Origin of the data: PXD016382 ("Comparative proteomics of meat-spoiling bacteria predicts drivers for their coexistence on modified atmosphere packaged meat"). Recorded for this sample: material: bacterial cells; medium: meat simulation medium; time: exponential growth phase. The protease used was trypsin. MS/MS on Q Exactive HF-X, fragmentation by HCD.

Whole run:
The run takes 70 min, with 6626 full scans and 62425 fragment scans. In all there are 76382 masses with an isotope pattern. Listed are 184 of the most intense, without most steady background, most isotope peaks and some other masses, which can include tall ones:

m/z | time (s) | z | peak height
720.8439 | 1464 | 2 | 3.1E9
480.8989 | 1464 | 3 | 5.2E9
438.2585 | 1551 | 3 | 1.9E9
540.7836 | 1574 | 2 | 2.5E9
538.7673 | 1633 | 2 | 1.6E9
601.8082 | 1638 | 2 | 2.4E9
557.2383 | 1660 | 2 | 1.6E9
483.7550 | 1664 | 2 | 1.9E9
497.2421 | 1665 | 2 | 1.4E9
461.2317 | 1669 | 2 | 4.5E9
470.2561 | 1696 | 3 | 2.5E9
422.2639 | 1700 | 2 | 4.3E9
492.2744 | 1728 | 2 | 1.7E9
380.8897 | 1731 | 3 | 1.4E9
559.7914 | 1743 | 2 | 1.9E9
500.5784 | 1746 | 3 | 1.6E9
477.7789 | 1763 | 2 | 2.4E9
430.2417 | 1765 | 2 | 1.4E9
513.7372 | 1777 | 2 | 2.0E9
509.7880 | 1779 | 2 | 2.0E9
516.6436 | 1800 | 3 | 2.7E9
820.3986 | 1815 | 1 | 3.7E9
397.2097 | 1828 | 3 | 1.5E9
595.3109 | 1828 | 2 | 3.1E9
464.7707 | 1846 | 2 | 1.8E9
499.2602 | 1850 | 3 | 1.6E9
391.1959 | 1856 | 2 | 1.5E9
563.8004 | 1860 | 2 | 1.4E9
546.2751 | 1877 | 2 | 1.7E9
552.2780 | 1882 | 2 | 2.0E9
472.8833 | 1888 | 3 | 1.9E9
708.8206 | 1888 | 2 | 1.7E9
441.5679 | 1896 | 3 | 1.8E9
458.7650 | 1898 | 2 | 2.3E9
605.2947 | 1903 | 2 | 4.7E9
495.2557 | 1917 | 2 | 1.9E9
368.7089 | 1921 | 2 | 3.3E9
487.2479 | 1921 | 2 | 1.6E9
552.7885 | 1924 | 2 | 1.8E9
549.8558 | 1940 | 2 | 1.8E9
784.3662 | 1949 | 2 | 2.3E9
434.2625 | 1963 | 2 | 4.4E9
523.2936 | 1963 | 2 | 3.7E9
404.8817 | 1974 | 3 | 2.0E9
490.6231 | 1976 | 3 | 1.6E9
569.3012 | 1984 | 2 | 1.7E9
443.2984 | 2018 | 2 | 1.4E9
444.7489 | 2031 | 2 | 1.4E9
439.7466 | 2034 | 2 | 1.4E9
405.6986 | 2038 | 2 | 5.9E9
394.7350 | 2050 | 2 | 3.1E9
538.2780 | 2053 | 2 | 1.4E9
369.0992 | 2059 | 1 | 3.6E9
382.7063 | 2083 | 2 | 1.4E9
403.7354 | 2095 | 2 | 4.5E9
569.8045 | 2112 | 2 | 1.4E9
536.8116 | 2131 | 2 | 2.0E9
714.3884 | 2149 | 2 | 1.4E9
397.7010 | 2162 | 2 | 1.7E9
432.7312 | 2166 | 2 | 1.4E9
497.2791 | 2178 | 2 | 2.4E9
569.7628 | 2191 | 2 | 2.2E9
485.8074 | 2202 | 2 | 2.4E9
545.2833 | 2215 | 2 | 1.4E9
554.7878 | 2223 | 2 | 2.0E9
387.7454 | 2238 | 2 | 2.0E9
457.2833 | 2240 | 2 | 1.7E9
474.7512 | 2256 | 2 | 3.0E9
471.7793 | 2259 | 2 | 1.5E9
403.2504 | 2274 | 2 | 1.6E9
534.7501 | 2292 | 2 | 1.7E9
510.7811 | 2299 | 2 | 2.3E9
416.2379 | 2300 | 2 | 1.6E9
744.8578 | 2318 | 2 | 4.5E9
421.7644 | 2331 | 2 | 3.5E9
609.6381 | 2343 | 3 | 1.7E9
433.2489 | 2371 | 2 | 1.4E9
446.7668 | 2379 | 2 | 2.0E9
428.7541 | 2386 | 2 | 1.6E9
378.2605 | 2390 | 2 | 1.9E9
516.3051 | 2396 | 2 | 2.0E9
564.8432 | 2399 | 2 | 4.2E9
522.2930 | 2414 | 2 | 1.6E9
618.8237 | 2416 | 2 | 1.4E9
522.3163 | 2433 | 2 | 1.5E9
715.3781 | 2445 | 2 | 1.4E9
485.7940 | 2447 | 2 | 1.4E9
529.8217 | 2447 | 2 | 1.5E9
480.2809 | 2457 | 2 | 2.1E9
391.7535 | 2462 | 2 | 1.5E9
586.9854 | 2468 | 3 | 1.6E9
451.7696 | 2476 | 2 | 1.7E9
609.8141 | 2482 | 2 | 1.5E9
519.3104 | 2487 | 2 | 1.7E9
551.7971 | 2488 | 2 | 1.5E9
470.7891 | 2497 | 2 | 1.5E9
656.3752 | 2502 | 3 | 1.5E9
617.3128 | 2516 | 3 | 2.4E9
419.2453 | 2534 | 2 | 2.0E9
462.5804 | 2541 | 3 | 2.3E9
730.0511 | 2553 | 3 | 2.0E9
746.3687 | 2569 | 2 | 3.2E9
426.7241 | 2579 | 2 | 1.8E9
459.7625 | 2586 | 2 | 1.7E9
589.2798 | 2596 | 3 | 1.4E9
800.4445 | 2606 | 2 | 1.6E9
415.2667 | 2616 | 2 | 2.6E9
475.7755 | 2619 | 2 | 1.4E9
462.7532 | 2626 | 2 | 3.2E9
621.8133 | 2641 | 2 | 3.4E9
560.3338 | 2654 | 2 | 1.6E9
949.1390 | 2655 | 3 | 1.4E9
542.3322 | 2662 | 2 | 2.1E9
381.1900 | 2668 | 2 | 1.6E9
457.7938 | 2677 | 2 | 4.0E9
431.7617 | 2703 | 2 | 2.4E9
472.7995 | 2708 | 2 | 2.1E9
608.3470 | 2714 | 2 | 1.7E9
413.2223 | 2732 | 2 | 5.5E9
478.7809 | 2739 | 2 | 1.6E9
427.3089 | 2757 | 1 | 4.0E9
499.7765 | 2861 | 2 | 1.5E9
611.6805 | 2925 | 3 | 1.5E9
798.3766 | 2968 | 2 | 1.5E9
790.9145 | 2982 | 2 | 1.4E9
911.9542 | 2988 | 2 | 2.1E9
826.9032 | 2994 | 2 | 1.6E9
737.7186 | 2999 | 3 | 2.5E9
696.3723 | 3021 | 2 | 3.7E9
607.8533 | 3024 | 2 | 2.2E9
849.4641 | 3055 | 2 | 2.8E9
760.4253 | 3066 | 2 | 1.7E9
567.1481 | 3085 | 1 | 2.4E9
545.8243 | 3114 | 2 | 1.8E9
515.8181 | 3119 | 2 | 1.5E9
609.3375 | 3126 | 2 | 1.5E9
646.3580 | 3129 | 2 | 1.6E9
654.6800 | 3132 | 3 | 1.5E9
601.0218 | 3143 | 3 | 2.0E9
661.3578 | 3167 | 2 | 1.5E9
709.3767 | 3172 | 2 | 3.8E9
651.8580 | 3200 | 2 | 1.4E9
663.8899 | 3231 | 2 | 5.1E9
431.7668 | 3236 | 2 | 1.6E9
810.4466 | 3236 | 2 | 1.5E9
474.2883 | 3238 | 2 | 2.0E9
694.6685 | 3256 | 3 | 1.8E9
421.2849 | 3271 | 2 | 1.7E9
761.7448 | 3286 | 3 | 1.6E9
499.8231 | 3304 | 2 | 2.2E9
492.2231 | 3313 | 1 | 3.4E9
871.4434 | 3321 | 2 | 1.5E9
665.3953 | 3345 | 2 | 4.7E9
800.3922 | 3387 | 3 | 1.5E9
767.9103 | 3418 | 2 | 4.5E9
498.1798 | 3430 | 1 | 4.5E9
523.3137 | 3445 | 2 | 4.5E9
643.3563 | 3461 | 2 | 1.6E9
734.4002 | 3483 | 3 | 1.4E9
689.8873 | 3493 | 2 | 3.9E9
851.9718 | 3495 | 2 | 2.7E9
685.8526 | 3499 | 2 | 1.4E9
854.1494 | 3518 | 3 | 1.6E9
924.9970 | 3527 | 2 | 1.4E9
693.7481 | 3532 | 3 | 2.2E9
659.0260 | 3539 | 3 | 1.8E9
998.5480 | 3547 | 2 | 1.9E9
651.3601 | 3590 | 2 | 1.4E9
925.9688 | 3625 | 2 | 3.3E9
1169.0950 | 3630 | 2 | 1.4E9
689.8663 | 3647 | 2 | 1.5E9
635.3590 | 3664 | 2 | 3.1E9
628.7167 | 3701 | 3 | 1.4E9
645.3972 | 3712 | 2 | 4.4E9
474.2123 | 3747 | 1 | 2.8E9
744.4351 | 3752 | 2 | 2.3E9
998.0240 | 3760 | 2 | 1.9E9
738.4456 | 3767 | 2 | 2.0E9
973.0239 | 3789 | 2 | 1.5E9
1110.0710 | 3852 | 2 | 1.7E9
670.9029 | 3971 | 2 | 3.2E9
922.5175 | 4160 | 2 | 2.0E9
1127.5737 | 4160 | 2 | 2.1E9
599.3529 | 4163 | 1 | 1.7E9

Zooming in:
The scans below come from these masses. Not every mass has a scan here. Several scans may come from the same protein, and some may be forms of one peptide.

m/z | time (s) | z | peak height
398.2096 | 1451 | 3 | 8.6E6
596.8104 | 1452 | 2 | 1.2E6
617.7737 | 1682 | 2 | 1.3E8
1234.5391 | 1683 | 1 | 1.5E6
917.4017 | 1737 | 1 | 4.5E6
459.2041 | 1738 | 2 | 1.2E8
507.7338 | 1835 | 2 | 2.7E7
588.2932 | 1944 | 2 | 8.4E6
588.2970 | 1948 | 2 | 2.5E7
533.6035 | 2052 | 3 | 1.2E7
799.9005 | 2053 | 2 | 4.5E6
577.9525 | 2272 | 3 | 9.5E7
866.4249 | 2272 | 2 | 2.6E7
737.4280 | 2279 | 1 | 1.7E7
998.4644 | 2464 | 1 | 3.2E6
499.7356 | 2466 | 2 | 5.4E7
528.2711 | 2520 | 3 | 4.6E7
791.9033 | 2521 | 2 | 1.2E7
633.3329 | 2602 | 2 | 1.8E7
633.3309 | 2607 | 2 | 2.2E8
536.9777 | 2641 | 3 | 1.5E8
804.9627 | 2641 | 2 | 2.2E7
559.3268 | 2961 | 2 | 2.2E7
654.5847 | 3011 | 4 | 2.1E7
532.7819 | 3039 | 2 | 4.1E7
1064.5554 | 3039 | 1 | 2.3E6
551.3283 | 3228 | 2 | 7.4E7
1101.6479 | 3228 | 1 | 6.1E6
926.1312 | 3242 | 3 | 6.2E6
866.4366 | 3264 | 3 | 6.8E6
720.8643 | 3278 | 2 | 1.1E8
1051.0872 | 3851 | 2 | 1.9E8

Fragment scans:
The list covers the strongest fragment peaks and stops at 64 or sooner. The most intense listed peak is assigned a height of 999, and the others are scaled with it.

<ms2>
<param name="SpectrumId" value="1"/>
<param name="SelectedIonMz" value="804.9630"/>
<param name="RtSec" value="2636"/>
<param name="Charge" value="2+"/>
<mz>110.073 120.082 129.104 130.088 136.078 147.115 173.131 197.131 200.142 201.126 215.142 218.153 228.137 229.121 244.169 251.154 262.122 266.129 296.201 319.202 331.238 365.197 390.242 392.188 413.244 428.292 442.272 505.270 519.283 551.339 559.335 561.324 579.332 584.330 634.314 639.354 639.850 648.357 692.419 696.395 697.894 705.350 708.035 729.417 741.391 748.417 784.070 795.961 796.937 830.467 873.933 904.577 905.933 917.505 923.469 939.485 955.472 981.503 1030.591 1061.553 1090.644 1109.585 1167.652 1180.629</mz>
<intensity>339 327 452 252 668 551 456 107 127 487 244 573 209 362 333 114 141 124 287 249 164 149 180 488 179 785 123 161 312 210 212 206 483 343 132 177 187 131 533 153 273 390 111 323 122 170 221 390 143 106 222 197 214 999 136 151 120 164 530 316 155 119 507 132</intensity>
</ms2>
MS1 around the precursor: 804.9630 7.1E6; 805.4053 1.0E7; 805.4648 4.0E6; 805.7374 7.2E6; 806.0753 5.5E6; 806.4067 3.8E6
Ranked matches:
1. LTVQHILVADEATAK - firm, 99%
Annotated peaks:
110.073  imm. H
129.104  y1-H2O
130.088  y1-NH3
147.115  y1
197.131  b2-H2O
200.142  y2-H2O
201.126  y2-NH3
215.142  b2
218.153  y2
228.137  int VQ
251.154  int HI
266.129  int QH
296.201  b3-H2O
319.202  y3
365.197  int VQH
390.242  y4
442.272  b4
519.283  y5
551.339  a5
561.324  b5-H2O
579.332  b5
584.330  y11^2+
634.314  y6
639.354  y12-H2O^2+
639.850  y12-NH3^2+
648.357  y12^2+
692.419  b6
696.395  b13^2+
697.894  y13^2+
705.350  y7
748.417  y14^2+
795.961  parent-H2O^2+
904.577  b8
917.505  y9
1030.591  y10
1090.644  b10
1167.652  y11
Likely also present: IDYIVHQM(ox)AMAGLDQHM(ox)PLAK, 3+, precursor 805.41. Ions: b2 229.121, y3 331.238, b3 392.188, y4 428.292, b4 505.270

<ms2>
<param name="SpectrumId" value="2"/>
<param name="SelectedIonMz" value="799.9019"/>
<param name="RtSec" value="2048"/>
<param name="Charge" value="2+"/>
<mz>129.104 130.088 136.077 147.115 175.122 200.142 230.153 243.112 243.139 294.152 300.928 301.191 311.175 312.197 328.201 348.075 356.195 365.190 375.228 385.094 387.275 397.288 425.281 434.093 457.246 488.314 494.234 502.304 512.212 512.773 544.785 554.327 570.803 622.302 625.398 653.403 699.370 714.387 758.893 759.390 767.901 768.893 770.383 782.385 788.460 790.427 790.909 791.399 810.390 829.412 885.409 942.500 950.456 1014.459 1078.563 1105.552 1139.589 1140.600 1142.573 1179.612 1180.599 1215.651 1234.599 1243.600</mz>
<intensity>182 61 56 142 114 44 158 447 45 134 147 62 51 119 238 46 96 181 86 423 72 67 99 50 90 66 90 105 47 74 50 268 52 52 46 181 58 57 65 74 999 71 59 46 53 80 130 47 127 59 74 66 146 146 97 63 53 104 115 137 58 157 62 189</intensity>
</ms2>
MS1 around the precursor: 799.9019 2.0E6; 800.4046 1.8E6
Ranked matches:
1. AGNITKEDLYEAM(ox)K - firm, 99%
Annotated peaks:
129.104  y1-H2O
130.088  y1-NH3
136.077  imm. Y
147.115  y1
230.153  y2-CH4SO
243.112  b3
294.152  y2
301.191  y3-CH4SO
328.201  a4
356.195  b4
365.190  y3
457.246  b5
494.234  y4
622.302  y10^2+
714.387  b7
767.901  parent-CH4SO^2+
770.383  y6
829.412  b8
885.409  y7
942.500  b9
950.456  y8-CH4SO
1014.459  y8
1234.599  b11
1243.600  y10

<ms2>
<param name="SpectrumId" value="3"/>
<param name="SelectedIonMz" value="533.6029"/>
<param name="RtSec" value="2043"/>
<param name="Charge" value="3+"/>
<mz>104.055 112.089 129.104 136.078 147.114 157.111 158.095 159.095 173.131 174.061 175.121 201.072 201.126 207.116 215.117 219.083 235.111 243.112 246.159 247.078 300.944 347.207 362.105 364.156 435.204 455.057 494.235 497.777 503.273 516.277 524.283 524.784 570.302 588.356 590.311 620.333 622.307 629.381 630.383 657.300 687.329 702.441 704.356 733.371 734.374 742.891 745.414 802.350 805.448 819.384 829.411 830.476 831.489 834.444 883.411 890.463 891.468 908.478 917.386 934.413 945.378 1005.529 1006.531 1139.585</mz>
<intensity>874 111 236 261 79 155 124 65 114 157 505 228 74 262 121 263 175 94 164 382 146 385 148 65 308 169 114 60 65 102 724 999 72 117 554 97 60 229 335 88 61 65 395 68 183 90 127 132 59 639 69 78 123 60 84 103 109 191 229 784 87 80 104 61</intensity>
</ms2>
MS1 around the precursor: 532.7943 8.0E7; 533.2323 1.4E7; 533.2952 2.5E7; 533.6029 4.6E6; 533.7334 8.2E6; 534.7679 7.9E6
Same neutral mass as scan 2, at another charge and at about the same time. The peaks in common include scan 2's b3, b8, y1, y4 and y10^2+.
Ranked matches:
1. AGNITKEDLYEAM(ox)K - good, 90%
Annotated peaks:
104.055  imm. M
129.104  y1-H2O
136.078  imm. Y
147.114  y1
215.117  a3
243.112  b3
494.235  y4
622.307  y10^2+
657.300  y5
829.411  b8
Likely also present: MDDNGWTAR, 2+, precursor 533.23. Ions: y1 175.121, y2 246.159, b2 247.078, y3 347.207, b3 362.105, y5 590.311, y6 704.356, y7 819.384, y8 934.413

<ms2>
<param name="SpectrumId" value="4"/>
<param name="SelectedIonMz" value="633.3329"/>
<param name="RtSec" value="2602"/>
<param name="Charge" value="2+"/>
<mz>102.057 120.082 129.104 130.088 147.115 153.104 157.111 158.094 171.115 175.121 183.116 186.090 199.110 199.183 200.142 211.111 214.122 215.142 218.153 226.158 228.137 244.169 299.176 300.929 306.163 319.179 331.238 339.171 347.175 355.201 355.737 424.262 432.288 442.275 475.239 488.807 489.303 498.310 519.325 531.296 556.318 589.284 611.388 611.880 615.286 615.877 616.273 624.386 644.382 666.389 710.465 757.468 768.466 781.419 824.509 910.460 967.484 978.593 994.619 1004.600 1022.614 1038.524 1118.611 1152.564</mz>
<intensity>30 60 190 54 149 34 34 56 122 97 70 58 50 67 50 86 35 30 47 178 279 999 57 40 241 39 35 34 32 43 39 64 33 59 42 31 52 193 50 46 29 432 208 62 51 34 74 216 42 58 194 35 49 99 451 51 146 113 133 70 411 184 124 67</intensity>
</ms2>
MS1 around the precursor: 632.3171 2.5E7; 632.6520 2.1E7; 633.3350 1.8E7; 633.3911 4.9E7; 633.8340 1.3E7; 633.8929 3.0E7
Ranked matches:
1. INAGEDFSTLAK - firm, 99%
Annotated peaks:
102.057  imm. E
120.082  imm. F
129.104  y1-H2O
130.088  y1-NH3
147.115  y1
200.142  a2
211.111  b2-NH3
218.153  y2
228.137  b2
299.176  b3
331.238  y3
339.171  b4-NH3
432.288  y4
475.239  y9-H2O^2+
519.325  y5
666.389  y6
781.419  y7
910.460  y8
967.484  y9
1038.524  y10
1152.564  y11
Likely also present: RLIDIVNPTPK, 2+, precursor 633.39. Ions: y2 244.169, y4 442.275, b4 498.310, y5 556.318, b6 710.465, y7 768.466, b7 824.509, b9 1022.614

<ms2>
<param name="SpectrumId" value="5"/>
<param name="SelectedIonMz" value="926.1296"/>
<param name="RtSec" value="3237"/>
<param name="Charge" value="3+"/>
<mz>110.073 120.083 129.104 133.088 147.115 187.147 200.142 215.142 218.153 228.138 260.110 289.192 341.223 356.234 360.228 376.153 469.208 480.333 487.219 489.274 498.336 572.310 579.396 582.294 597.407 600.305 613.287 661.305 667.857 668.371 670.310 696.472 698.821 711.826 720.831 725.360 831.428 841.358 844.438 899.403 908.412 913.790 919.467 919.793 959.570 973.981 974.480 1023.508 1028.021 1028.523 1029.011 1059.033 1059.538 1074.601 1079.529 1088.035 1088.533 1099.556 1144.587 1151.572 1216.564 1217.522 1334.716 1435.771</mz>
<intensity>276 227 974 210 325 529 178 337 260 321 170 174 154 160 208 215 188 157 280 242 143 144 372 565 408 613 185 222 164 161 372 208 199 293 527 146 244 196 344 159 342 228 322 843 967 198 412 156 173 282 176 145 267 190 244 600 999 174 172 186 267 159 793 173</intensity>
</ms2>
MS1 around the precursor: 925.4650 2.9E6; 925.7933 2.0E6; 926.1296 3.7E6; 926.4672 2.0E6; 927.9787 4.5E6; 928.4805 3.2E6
Ranked matches:
1. EDGGKLPEFDHNTPYDPLFIEAAAK via the M+2 peak - firm, 99%
Annotated peaks:
110.073  imm. H
120.083  imm. F
129.104  y1-H2O
147.115  y1
200.142  y2-H2O
218.153  y2
289.192  y3
356.234  int GGKL
360.228  y4
376.153  int PYD
469.208  b5-H2O
487.219  b5
489.274  y5
572.310  a6
582.294  b6-H2O
600.305  b6
613.287  b11^2+
661.305  b12-H2O^2+
667.857  y12^2+
670.310  b12^2+
711.826  b13-H2O^2+
720.831  b13^2+
899.403  b16-H2O^2+
908.412  b16^2+
919.467  parent-H2O^3+
919.793  parent-NH3^3+
959.570  y9
1074.601  y10
1079.529  y19-NH3^2+
1088.035  y19^2+
1088.533  y19^2+ isotope
1144.587  y20^2+
1334.716  y12
1435.771  y13

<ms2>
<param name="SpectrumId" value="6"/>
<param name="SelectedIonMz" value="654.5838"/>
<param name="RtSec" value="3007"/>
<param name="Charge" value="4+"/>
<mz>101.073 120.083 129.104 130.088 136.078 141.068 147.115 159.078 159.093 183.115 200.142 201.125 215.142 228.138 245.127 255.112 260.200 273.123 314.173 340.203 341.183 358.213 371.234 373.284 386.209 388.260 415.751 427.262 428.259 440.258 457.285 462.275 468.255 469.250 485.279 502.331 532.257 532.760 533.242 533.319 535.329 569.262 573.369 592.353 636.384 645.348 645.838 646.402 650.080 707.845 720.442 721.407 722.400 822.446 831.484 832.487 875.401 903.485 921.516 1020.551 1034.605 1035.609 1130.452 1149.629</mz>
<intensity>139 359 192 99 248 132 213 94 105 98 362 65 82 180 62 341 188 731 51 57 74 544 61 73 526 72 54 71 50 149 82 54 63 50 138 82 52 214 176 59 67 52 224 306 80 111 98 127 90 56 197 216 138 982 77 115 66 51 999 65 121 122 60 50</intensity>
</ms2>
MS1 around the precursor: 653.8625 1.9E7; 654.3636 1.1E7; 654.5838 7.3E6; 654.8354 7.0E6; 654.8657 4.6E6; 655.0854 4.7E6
Ranked matches:
1. QVDKDFNAQKEQYGDQFAELLK via the M+1 peak - fair, 80%
2. QVDKDFN(deam)AQKEQYGDQFAELLK - speculative, 5%
A deamidated peptide is hard to tell from a heavier isotope of the unmodified one.
Annotated peaks (top candidate):
101.073  a1
120.083  imm. F
129.104  y1-H2O
130.088  y1-NH3
136.078  imm. Y
147.115  y1
200.142  a2
228.138  b2
260.200  y2
314.173  int AEL
373.284  y3
386.209  int QKE
415.751  y7-H2O^2+
427.262  int AELL
502.331  y4
532.257  b13^3+
569.262  b5-NH3
573.369  y5
650.080  parent-NH3^4+
707.845  b12-NH3^2+
720.442  y6
875.401  b15-NH3^2+
1020.551  y9

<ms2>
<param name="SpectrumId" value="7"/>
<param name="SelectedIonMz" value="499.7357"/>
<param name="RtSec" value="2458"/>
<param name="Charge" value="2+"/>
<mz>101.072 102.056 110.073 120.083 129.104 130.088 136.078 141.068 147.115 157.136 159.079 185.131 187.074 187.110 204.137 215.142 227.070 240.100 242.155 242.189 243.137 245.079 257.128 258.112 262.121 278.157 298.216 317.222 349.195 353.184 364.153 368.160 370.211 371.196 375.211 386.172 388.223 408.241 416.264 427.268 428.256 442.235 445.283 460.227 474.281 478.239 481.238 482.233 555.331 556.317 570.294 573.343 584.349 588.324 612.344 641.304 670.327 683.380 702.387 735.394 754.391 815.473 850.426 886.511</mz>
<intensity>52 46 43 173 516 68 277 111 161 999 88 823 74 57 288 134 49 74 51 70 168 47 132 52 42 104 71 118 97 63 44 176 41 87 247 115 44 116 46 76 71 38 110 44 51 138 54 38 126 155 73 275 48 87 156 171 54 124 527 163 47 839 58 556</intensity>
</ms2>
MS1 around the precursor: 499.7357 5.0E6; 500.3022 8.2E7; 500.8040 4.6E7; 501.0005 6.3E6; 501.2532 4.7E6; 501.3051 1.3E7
Ranked matches:
1. EDLYEAMK - good, 90%
Annotated peaks:
102.056  a1
129.104  y1-H2O
130.088  y1-NH3
136.078  imm. Y
147.115  y1
227.070  b2-H2O
245.079  b2
278.157  y2
349.195  y3
460.227  y4-H2O
478.239  y4
641.304  y5
754.391  y6
Likely also present: LALEQQLKG, 2+, precursor 500.30. Ions: b2 185.131, y2 204.137, b3 298.216, y3 317.222, y4 445.283, y5 573.343, b6 683.380, y6 702.387, y7 815.473, y8 886.511

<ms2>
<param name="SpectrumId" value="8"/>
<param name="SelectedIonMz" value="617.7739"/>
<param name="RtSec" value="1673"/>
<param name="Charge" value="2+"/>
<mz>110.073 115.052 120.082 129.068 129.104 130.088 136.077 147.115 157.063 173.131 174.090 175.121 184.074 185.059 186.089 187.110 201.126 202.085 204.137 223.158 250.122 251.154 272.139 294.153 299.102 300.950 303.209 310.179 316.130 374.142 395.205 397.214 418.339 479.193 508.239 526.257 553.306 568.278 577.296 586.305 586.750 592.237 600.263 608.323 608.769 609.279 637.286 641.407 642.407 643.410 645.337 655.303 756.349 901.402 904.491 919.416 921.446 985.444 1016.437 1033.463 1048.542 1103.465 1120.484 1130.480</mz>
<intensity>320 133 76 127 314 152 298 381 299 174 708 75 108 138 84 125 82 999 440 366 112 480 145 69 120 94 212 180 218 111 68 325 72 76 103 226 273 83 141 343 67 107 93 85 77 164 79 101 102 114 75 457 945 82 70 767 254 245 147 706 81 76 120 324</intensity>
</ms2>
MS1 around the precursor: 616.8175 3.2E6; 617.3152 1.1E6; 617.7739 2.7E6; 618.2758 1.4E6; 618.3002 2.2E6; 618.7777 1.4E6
Ranked matches:
1. NSNYTEESYK - firm, 99%
Annotated peaks:
129.104  y1-H2O
130.088  y1-NH3
136.077  imm. Y
147.115  y1
174.090  a2
184.074  b2-H2O
185.059  b2-NH3
202.085  b2
299.102  b3-NH3
310.179  y2
316.130  b3
397.214  y3
479.193  b4
526.257  y4
608.769  parent-H2O^2+
637.286  y5-H2O
655.303  y5
756.349  y6
901.402  y7-H2O
919.416  y7
1016.437  y8-NH3
1033.463  y8
1103.465  y9-NH3
1120.484  y9

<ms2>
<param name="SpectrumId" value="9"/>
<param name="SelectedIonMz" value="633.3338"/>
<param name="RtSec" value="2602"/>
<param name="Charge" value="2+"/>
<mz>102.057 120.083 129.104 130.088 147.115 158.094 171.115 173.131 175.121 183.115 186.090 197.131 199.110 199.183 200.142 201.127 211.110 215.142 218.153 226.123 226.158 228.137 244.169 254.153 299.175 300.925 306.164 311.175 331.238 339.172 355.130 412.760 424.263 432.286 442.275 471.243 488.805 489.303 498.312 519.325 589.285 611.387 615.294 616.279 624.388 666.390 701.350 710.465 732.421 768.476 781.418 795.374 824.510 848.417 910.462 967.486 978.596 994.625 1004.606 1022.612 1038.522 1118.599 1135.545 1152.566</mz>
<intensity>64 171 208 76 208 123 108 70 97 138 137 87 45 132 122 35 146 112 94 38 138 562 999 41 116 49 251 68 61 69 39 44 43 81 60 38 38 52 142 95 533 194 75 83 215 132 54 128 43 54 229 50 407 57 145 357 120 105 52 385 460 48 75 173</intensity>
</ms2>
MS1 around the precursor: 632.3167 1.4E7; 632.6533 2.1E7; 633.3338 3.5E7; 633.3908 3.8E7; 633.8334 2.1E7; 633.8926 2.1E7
Same precursor as scan 4 and at about the same time. Recurring here: that scan's y4, y5, y6, y7, y8, y9, y10 and y11.
Ranked matches:
1. INAGEDFSTLAK - firm, 99%
Annotated peaks:
102.057  imm. E
120.083  imm. F
129.104  y1-H2O
130.088  y1-NH3
147.115  y1
200.142  a2
201.127  y2-NH3
211.110  b2-NH3
218.153  y2
228.137  b2
299.175  b3
331.238  y3
339.172  b4-NH3
432.286  y4
519.325  y5
666.390  y6
781.418  y7
910.462  y8
967.486  y9
1038.522  y10
1135.545  y11-NH3
1152.566  y11
Likely also present: RLIDIVNPTPK, 2+, precursor 633.39. Ions: y2 244.169, b4 498.312, b6 710.465, y7 768.476, b7 824.510, b9 1022.612

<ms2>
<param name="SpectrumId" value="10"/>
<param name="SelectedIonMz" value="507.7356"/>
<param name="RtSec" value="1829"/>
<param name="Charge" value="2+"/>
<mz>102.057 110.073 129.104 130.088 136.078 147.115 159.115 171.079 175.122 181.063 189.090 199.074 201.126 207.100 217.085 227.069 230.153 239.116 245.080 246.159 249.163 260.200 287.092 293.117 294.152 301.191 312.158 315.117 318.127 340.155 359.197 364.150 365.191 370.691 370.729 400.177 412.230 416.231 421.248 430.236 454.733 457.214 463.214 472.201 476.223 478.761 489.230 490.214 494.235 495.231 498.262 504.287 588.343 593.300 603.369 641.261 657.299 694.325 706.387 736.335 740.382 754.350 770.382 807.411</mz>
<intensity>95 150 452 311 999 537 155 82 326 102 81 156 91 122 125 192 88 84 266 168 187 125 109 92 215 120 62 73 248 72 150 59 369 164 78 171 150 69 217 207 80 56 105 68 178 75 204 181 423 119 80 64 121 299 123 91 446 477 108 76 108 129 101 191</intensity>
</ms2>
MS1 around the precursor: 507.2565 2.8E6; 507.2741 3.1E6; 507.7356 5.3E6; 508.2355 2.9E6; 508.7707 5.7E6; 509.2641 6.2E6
Relative to scan 7, this peptide measures about 16.00 Da heavier. Shared peaks include that scan's b2 and y1. Moved by the same mass: scan 7's y2 to 294.152, y3 to 365.191, y4 to 494.235, y5 to 657.299, y6 to 770.382.
Ranked matches:
1. EDLYEAM(ox)K - firm, 99%
Annotated peaks:
102.057  a1
129.104  y1-H2O
130.088  y1-NH3
136.078  imm. Y
147.115  y1
217.085  a2
227.069  b2-H2O
230.153  y2-CH4SO
245.080  b2
294.152  y2
301.191  y3-CH4SO
340.155  b3-H2O
365.191  y3
430.236  y4-CH4SO
476.223  y4-H2O
494.235  y4
593.300  y5-CH4SO
657.299  y5
706.387  y6-CH4SO
770.382  y6

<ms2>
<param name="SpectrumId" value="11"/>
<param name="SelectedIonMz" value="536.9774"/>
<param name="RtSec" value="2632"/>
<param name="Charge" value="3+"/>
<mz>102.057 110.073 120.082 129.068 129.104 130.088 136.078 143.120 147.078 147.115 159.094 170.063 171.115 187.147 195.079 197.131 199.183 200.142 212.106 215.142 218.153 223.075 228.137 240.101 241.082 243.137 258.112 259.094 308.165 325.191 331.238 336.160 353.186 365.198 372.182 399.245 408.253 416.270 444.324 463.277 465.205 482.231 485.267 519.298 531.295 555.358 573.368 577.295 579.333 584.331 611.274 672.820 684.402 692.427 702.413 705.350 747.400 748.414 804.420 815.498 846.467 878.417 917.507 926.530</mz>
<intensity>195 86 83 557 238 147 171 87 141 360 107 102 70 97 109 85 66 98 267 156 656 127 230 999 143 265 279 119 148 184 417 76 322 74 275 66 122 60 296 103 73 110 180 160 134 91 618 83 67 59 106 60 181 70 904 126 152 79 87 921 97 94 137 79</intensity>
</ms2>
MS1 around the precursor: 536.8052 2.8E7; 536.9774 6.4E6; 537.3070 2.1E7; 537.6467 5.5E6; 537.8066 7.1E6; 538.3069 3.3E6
Same neutral mass as scan 1, in a different charge state and at about the same time. Shared peaks include scan 1's b2, b5, y1, y2, y7, y9, y11^2+ and y14^2+.
Ranked matches:
1. LTVQHILVADEATAK - firm, 99%
Annotated peaks:
102.057  imm. E
110.073  imm. H
129.104  y1-H2O
130.088  y1-NH3
147.115  y1
187.147  a2
197.131  b2-H2O
200.142  y2-H2O
215.142  b2
218.153  y2
579.333  b5
584.331  y11^2+
705.350  y7
748.414  y14^2+
804.420  y8
917.507  y9

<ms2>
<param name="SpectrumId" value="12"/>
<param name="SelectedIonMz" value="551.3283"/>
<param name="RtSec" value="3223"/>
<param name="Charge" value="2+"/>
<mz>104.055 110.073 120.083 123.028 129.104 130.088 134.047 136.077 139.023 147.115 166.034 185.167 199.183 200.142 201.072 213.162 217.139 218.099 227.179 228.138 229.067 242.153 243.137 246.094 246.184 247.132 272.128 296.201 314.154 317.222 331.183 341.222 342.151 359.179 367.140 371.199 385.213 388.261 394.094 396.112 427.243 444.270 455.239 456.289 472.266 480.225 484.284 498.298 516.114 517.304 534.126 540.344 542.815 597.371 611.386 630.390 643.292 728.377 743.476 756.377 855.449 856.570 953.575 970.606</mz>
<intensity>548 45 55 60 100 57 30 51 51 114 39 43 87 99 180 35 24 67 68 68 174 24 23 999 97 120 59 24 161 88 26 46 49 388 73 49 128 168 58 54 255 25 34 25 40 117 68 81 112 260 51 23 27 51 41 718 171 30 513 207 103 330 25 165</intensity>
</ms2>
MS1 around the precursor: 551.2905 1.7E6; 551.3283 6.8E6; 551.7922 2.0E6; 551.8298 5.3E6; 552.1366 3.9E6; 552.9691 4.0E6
Ranked matches:
1. MNLLIEAAVK - firm, 99%
Annotated peaks:
104.055  imm. M
129.104  y1-H2O
130.088  y1-NH3
147.115  y1
199.183  int LL-CO
200.142  int NL-CO
218.099  a2
227.179  int LL
228.138  int NL
229.067  b2-NH3
242.153  int AAV
243.137  int IE
246.094  b2
246.184  y2
272.128  int EAA
317.222  y3
331.183  a3
341.222  int NLL
342.151  b3-NH3
359.179  b3
371.199  int EAAV
385.213  int IEAA
388.261  y4
444.270  a4
455.239  b4-NH3
472.266  b4
517.304  y5
542.815  parent-NH3^2+
630.390  y6
743.476  y7
953.575  y9-NH3
970.606  y9

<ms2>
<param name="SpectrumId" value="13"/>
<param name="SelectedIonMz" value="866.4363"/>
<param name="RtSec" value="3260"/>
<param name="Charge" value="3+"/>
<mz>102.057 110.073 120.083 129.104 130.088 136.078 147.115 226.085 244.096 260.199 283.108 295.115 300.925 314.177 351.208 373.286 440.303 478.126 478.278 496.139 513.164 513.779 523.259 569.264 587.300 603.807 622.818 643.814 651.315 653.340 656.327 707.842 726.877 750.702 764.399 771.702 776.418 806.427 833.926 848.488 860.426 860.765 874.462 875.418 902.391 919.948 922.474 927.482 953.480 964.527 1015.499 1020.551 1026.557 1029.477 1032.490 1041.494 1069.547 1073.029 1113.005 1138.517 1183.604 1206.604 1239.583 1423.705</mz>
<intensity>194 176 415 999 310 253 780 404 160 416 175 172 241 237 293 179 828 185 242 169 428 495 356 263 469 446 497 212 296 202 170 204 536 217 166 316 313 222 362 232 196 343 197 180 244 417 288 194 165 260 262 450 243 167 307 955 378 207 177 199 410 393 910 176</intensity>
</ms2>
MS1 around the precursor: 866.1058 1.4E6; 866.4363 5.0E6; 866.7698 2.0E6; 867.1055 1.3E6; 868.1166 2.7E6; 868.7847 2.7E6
Ranked matches:
1. (pyro)-QVDKDFNAQKEQYGDQFAELLK - good, 90%
Annotated peaks:
102.057  imm. E
120.083  imm. F
129.104  y1-H2O
130.088  y1-NH3
136.078  imm. Y
147.115  y1
260.199  y2
314.177  int AEL
373.286  y3
569.264  b5
643.814  b11^2+
707.842  b12^2+
848.488  y7
860.426  parent-H2O^3+
860.765  parent-NH3^3+
1020.551  y9
1029.477  b9
1113.005  b19^2+
1183.604  y10
1423.705  y12-NH3

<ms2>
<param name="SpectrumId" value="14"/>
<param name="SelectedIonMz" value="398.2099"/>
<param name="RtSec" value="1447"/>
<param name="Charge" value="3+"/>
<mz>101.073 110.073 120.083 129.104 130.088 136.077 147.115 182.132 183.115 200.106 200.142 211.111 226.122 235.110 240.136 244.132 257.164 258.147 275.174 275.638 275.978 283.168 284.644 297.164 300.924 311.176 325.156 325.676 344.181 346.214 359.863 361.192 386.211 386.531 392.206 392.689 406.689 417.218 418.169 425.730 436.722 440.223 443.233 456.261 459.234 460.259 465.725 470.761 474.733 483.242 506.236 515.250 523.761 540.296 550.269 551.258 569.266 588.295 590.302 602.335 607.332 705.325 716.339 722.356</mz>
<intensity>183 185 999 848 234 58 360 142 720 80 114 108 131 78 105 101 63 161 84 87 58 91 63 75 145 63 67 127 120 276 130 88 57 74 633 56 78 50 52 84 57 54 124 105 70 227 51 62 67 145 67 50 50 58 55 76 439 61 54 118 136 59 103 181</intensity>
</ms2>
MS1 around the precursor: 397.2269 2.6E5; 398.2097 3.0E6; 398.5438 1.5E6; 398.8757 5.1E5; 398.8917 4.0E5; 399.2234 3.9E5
Ranked matches:
1. QVDKDFNAQK - firm, 99%
Annotated peaks:
101.073  a1
120.083  imm. F
129.104  y1-H2O
130.088  y1-NH3
147.115  y1
200.106  int AQ
200.142  a2
211.111  b2-NH3
244.132  int DK
257.164  y2-H2O
258.147  y2-NH3
275.174  y2
284.644  b5-H2O^2+
325.156  b3-H2O
346.214  y3
392.206  parent-H2O^3+
417.218  y7-NH3^2+
425.730  y7^2+
443.233  y4-NH3
460.259  y4
474.733  y8-NH3^2+
483.242  y8^2+
523.761  b9^2+
569.266  b5-NH3
590.302  y5-NH3
607.332  y5
705.325  y6-NH3
716.339  b6-NH3
722.356  y6

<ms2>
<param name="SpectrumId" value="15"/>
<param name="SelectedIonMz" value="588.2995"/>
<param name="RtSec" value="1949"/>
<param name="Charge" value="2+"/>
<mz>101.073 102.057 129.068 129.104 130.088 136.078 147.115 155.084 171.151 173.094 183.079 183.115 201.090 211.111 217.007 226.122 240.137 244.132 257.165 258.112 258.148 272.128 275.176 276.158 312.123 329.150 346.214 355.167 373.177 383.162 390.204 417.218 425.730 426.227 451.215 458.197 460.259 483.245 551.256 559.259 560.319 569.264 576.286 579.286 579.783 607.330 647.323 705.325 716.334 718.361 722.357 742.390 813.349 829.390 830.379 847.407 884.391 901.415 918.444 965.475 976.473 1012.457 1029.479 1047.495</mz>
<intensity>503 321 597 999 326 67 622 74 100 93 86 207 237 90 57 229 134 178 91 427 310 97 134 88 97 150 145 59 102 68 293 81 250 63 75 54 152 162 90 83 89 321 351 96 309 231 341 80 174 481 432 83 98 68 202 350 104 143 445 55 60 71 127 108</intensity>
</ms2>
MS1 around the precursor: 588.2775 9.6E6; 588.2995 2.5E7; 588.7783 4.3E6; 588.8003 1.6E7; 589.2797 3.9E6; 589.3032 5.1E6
Relative to scan 14, the neutral mass is about 17.02 Da lighter. The peaks in common include scan 14's y1, y2, y3, y4, y5, y6, y7^2+ and y8^2+.
Ranked matches:
1. (pyro)-QVDKDFNAQK - good, 90%
Annotated peaks:
101.073  imm. Q
129.104  y1-H2O
130.088  y1-NH3
147.115  y1
183.115  a2
211.111  b2
244.132  int DK
257.165  y2-H2O
258.148  y2-NH3
275.176  y2
346.214  y3
417.218  y7-NH3^2+
425.730  y7^2+
451.215  b8^2+
460.259  y4
483.245  y8^2+
551.256  b5-H2O
569.264  b5
579.286  parent-H2O^2+
579.783  parent-NH3^2+
607.330  y5
705.325  y6-NH3
716.334  b6
722.357  y6
813.349  b7-NH3
830.379  b7
884.391  b8-NH3
901.415  b8
965.475  y8
1012.457  b9-NH3
1029.479  b9
Likely also present: GAEAEAAWNEK, 2+, precursor 588.28. Ions: b2 129.068, b3 258.112, y2 276.158, b4 329.150, y3 390.204, b5 458.197, y4 576.286, y5 647.323, y6 718.361, y7 847.407, y8 918.444, y9 1047.495

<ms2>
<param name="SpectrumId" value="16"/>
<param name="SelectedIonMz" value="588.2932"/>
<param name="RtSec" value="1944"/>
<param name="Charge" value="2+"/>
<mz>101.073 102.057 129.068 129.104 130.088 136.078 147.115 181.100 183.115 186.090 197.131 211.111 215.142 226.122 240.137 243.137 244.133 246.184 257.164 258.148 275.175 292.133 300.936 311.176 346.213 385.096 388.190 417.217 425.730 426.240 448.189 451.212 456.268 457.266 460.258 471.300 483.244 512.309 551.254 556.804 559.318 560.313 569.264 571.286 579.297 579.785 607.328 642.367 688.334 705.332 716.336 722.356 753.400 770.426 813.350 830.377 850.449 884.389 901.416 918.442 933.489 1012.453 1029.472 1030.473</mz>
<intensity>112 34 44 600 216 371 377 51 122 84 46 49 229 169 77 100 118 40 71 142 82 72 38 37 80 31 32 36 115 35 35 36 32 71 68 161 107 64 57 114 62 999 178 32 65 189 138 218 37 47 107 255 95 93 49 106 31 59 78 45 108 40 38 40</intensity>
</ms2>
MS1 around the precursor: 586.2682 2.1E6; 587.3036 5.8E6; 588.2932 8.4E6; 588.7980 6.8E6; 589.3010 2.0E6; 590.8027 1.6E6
Same precursor as scan 15 and at about the same time. The peaks in common include that scan's y1, y2, y3, y4, y5, y6, y7^2+ and y8^2+.
Ranked matches:
1. (pyro)-QVDKDFNAQK - good, 90%
Annotated peaks:
101.073  imm. Q
129.104  y1-H2O
130.088  y1-NH3
147.115  y1
183.115  a2
211.111  b2
257.164  y2-H2O
258.148  y2-NH3
275.175  y2
346.213  y3
417.217  y7-NH3^2+
425.730  y7^2+
448.189  int DFNA
451.212  b8^2+
460.258  y4
483.244  y8^2+
551.254  b5-H2O
569.264  b5
579.785  parent-NH3^2+
607.328  y5
705.332  y6-NH3
716.336  b6
722.356  y6
813.350  b7-NH3
830.377  b7
850.449  y7
884.389  b8-NH3
901.416  b8
1012.453  b9-NH3
1029.472  b9
1030.473  b9 isotope
Likely also present: ELYQGNPQVK, 2+, precursor 588.31. Ions: b2 243.137, y2 246.184, y4 471.300, y6 642.367, y7 770.426, y8 933.489

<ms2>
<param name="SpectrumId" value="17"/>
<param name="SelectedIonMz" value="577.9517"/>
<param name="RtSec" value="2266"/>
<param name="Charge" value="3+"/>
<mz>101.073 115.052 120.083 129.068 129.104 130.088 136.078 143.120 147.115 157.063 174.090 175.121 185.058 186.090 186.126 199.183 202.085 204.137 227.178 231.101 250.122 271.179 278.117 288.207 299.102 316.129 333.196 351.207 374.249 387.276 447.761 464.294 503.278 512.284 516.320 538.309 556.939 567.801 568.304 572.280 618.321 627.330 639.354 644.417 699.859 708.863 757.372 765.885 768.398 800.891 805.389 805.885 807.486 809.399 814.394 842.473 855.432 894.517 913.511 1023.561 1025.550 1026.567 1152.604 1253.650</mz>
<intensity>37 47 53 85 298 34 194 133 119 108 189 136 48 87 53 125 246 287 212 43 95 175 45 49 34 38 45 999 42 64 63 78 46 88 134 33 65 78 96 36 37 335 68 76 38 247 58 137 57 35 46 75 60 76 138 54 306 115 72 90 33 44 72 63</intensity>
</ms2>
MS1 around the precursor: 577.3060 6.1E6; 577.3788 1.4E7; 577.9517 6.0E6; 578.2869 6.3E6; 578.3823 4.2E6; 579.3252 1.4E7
Compared with scan 8, this peptide measures about 497.30 Da heavier. Shared peaks include that scan's b2 and b3. Moved by the same mass: that scan's y1 to 644.417 (y5 here), y2 to 807.486 (y6 here), y3 to 894.517 (y7 here), y4 to 1023.561 (y8 here), y5 to 1152.604 (y9 here).
Ranked matches:
1. NSNYTEESYKEVIR - firm, 99%
Annotated peaks:
136.078  imm. Y
174.090  a2
175.121  y1
185.058  b2-NH3
202.085  b2
231.101  int TE
250.122  int NY-CO
271.179  y2-NH3
278.117  int NY
288.207  y2
299.102  b3-NH3
316.129  b3
387.276  y3
447.761  y7^2+
503.278  y8-H2O^2+
512.284  y8^2+
516.320  y4
567.801  y9-H2O^2+
568.304  y9-H2O^2+ isotope
572.280  parent-NH3^3+
618.321  y10-H2O^2+
627.330  y10^2+
644.417  y5
699.859  y11-H2O^2+
708.863  y11^2+
757.372  y12-NH3^2+
765.885  y12^2+
800.891  y13-NH3^2+
807.486  y6
809.399  y13^2+
894.517  y7
1023.561  y8
1152.604  y9
1253.650  y10
Likely also present: GAGISETYTVR, 2+, precursor 577.30. Ions: b2 129.068, b3 186.090, y4 538.309, y5 639.354, y6 768.398, y7 855.432

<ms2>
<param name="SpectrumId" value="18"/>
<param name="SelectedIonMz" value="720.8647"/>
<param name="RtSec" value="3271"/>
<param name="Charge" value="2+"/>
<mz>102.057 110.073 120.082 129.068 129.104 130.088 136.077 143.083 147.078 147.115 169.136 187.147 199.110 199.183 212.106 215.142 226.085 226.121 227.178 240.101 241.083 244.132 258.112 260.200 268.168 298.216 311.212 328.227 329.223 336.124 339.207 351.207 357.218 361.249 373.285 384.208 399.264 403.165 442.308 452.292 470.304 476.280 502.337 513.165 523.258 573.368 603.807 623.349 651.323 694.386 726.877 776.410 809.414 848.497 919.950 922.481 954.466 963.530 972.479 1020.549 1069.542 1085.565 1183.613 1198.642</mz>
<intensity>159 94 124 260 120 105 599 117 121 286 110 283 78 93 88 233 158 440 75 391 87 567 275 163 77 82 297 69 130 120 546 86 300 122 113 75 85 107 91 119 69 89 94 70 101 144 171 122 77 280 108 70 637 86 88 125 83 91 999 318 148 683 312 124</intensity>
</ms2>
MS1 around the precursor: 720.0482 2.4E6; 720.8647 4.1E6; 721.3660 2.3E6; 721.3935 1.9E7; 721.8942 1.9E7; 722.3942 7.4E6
Relative to scan 13, this peptide measures about 1156.57 Da lighter. Recurring here: scan 13's y1, y2, y3, y7, y9 and y10.
Ranked matches:
1. EQYGDQFAELLK - firm, 99%
Annotated peaks:
102.057  a1
120.082  imm. F
129.104  y1-H2O
130.088  y1-NH3
136.077  imm. Y
147.115  y1
240.101  b2-H2O
241.083  b2-NH3
258.112  b2
260.200  y2
336.124  int YGD
373.285  y3
403.165  b3-H2O
573.368  y5
848.497  y7
963.530  y8
1020.549  y9
1183.613  y10

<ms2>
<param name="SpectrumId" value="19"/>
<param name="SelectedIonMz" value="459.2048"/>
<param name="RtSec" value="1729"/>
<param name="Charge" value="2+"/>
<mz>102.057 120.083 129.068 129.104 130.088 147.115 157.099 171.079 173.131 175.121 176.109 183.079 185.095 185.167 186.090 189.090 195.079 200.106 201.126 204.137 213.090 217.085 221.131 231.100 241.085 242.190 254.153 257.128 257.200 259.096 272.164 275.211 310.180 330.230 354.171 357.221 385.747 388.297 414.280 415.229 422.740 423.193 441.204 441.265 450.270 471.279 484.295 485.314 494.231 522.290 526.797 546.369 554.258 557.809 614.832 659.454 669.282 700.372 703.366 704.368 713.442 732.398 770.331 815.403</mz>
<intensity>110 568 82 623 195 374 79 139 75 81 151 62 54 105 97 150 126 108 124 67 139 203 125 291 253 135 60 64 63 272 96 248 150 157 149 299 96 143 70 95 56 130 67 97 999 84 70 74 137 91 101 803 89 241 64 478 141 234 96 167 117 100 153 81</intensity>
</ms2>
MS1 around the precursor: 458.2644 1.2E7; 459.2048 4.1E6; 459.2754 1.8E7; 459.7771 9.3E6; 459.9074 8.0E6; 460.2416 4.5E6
Ranked matches:
1. FTDEDYK - good, 95%
Annotated peaks:
120.083  imm. F
130.088  y1-NH3
147.115  y1
221.131  a2
310.180  y2
669.282  y5
770.331  y6

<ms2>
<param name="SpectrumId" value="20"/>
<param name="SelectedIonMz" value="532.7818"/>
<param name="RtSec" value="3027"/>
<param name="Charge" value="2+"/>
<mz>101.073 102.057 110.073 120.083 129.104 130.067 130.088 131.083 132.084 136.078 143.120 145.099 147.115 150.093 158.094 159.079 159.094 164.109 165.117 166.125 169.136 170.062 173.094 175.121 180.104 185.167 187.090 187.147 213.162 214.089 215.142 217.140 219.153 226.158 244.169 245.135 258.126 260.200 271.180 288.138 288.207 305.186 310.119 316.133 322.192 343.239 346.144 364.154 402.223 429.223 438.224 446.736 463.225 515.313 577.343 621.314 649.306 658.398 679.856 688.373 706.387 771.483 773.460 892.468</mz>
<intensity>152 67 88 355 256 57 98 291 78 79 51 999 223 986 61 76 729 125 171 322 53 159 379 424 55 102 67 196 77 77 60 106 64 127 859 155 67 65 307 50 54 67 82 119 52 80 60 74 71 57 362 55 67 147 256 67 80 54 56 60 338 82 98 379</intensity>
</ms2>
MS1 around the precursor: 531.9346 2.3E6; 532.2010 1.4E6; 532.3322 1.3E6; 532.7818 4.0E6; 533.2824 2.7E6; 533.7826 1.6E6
Ranked matches:
1. TAWESFVPK - firm, 99%
Annotated peaks:
102.057  imm. E
120.083  imm. F
129.104  y1-H2O
130.088  y1-NH3
145.099  a2
147.115  y1
159.094  imm. W
173.094  b2
226.158  y2-H2O
244.169  y2
258.126  int AW
288.138  int WE-CO
316.133  int WE
343.239  y3
346.144  int ESF-H2O
364.154  int ESF
438.224  y7-NH3^2+
446.736  y7^2+
463.225  int ESFV
577.343  y5
688.373  y6-H2O
706.387  y6
892.468  y7

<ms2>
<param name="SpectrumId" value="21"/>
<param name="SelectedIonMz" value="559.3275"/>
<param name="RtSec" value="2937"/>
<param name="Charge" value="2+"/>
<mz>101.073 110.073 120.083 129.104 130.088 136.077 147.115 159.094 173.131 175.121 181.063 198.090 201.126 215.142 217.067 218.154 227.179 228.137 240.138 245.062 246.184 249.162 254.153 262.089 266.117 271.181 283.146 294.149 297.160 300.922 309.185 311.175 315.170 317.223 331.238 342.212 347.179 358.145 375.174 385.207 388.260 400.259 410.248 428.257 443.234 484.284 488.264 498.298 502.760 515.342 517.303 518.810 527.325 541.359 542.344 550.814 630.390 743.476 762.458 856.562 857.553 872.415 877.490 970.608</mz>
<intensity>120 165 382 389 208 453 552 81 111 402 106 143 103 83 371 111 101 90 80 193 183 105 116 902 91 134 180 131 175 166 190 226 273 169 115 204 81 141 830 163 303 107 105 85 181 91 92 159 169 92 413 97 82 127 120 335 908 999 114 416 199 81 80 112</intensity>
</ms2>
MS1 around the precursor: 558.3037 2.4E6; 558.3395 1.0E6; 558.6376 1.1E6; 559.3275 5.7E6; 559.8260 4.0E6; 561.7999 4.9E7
Relative to scan 12, this peptide measures about 16.00 Da heavier. The peaks in common include that scan's y1, y2, y3, y4, y5, y6, y7 and y9. Shifted by that mass: scan 12's b2 to 262.089, b3 to 375.174, b4 to 488.264.
Ranked matches:
1. M(ox)NLLIEAAVK - firm, 99%
Annotated peaks:
129.104  y1-H2O
130.088  y1-NH3
147.115  y1
198.090  b2-CH4SO
227.179  int LL
228.137  int NL
245.062  b2-NH3
246.184  y2
262.089  b2
311.175  b3-CH4SO
317.223  y3
347.179  a3
358.145  b3-NH3
375.174  b3
388.260  y4
488.264  b4
517.303  y5
527.325  parent-CH4SO^2+
550.814  parent-NH3^2+
630.390  y6
743.476  y7
856.562  y8
970.608  y9

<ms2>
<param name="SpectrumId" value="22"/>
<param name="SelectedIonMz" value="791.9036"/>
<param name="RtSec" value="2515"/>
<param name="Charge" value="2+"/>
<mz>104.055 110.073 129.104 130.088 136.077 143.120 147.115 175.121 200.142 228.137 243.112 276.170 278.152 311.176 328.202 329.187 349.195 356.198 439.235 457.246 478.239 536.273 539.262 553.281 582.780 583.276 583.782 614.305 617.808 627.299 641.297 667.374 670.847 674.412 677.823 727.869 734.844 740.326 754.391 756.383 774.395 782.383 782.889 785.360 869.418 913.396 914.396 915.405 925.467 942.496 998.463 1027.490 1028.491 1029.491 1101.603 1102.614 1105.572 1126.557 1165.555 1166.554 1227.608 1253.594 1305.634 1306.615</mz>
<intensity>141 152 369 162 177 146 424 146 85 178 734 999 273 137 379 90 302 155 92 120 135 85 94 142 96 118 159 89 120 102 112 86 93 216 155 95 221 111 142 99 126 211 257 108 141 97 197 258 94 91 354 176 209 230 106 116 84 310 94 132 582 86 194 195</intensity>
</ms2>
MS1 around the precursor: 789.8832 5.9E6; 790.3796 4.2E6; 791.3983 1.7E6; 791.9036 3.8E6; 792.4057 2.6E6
Relative to scan 3, the neutral mass is about 15.99 Da lighter. Shared peaks include scan 3's b3 and y1. Shifted by that mass, divided by the ion's charge: scan 3's y4 to 478.239, y5 to 641.297, y10^2+ to 614.305.
Ranked matches:
1. AGNITKEDLYEAMK - firm, 99%
Annotated peaks:
104.055  imm. M
129.104  y1-H2O
130.088  y1-NH3
136.077  imm. Y
147.115  y1
200.142  int NI-CO
228.137  int NI
243.112  b3
278.152  y2
311.176  int NIT-H2O
328.202  a4
329.187  int NIT
349.195  y3
356.198  b4
439.235  b5-H2O
457.246  b5
478.239  y4
553.281  b10^2+
614.305  y10^2+
617.808  b11^2+
641.297  y5
670.847  y11^2+
727.869  y12^2+
754.391  y6
756.383  y13^2+
782.889  parent-H2O^2+
869.418  y7
925.467  b9-NH3
942.496  b9
998.463  y8
1105.572  b10
1126.557  y9
1227.608  y10
1305.634  b12

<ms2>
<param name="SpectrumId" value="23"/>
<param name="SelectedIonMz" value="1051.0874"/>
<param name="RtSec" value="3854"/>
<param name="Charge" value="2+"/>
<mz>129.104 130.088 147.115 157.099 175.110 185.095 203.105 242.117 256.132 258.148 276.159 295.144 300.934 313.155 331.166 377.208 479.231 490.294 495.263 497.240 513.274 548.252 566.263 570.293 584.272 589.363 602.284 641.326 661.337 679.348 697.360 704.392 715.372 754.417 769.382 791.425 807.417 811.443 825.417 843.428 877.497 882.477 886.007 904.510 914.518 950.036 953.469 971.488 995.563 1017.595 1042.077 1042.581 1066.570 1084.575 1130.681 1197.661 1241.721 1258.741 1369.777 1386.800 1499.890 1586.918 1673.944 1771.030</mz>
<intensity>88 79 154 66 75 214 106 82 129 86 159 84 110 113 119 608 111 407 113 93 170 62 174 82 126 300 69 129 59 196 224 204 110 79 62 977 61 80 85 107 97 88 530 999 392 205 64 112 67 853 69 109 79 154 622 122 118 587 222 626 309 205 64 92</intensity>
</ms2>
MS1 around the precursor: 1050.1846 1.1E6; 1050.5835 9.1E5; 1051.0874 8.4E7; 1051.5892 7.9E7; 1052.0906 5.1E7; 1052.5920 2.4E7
Ranked matches:
1. TTAGPSSLQQLIISDVLTEK - firm, 99%
Annotated peaks:
129.104  y1-H2O
130.088  y1-NH3
147.115  y1
175.110  a2
185.095  b2-H2O
203.105  b2
242.117  int GPS
256.132  b3-H2O
258.148  y2-H2O
276.159  y2
313.155  b4-H2O
331.166  b4
377.208  y3
490.294  y4
497.240  b6-H2O
513.274  int PSSLQ
584.272  b7-H2O
589.363  y5
602.284  b7
697.360  b8-H2O
704.392  y6
715.372  b8
791.425  y7
825.417  b9-H2O
843.428  b9
877.497  y16-NH3^2+
886.007  y16^2+
904.510  y8
914.518  y17^2+
950.036  y18^2+
971.488  b10
1017.595  y9
1042.077  parent-H2O^2+
1042.581  parent-NH3^2+
1066.570  b11-H2O
1084.575  b11
1130.681  y10
1197.661  b12
1241.721  y11-NH3
1258.741  y11
1369.777  y12-NH3
1386.800  y12
1499.890  y13
1586.918  y14
1673.944  y15

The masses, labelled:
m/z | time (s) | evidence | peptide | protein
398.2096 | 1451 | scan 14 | QVDKDFNAQK | prsA
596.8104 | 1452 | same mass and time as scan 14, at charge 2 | QVDKDFNAQK | prsA
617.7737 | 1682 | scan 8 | NSNYTEESYK | prsA
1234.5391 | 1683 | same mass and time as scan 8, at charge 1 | NSNYTEESYK | prsA
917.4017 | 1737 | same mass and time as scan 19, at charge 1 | FTDEDYK | prsA
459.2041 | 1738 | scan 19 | FTDEDYK | prsA
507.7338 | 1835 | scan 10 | EDLYEAM(ox)K | prsA
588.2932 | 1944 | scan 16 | (pyro)-QVDKDFNAQK | prsA
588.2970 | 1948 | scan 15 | (pyro)-QVDKDFNAQK | prsA
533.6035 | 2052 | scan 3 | AGNITKEDLYEAM(ox)K | prsA
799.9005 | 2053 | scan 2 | AGNITKEDLYEAM(ox)K | prsA
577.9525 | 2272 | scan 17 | NSNYTEESYKEVIR | prsA
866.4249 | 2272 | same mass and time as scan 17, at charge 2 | NSNYTEESYKEVIR | prsA
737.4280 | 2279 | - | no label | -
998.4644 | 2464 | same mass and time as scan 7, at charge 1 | EDLYEAMK | prsA
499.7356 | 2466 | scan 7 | EDLYEAMK | prsA
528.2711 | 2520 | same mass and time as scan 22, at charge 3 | AGNITKEDLYEAMK | prsA
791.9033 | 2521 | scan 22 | AGNITKEDLYEAMK | prsA
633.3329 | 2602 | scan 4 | INAGEDFSTLAK | prsA
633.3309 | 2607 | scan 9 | INAGEDFSTLAK | prsA
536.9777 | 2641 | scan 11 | LTVQHILVADEATAK | prsA
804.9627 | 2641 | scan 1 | LTVQHILVADEATAK | prsA
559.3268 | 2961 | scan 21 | M(ox)NLLIEAAVK | prsA
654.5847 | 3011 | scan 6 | QVDKDFNAQKEQYGDQFAELLK via the M+1 peak (uncertain) | prsA
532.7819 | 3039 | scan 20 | TAWESFVPK | prsA
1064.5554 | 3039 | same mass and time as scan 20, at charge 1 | TAWESFVPK | prsA
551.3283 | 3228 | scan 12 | MNLLIEAAVK | prsA
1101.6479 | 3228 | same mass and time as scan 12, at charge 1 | MNLLIEAAVK | prsA
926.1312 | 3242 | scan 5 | EDGGKLPEFDHNTPYDPLFIEAAAK via the M+2 peak | prsA
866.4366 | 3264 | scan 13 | (pyro)-QVDKDFNAQKEQYGDQFAELLK | prsA
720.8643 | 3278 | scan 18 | EQYGDQFAELLK | prsA
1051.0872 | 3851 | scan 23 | TTAGPSSLQQLIISDVLTEK | prsA

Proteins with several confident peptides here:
- Scans 1, 2, 3, 4, 5, 6, 7, 8, 9, 10, 11, 12, 13, 14, 15, 16, 17, 18, 19, 20, 21, 22 and 23: 14 peptides of Foldase protein PrsA (prsA, A0AAW9K647). These scans cover residues 31-64, 73-118, 123-153, 159-170 and 180-204 of its 313 residues.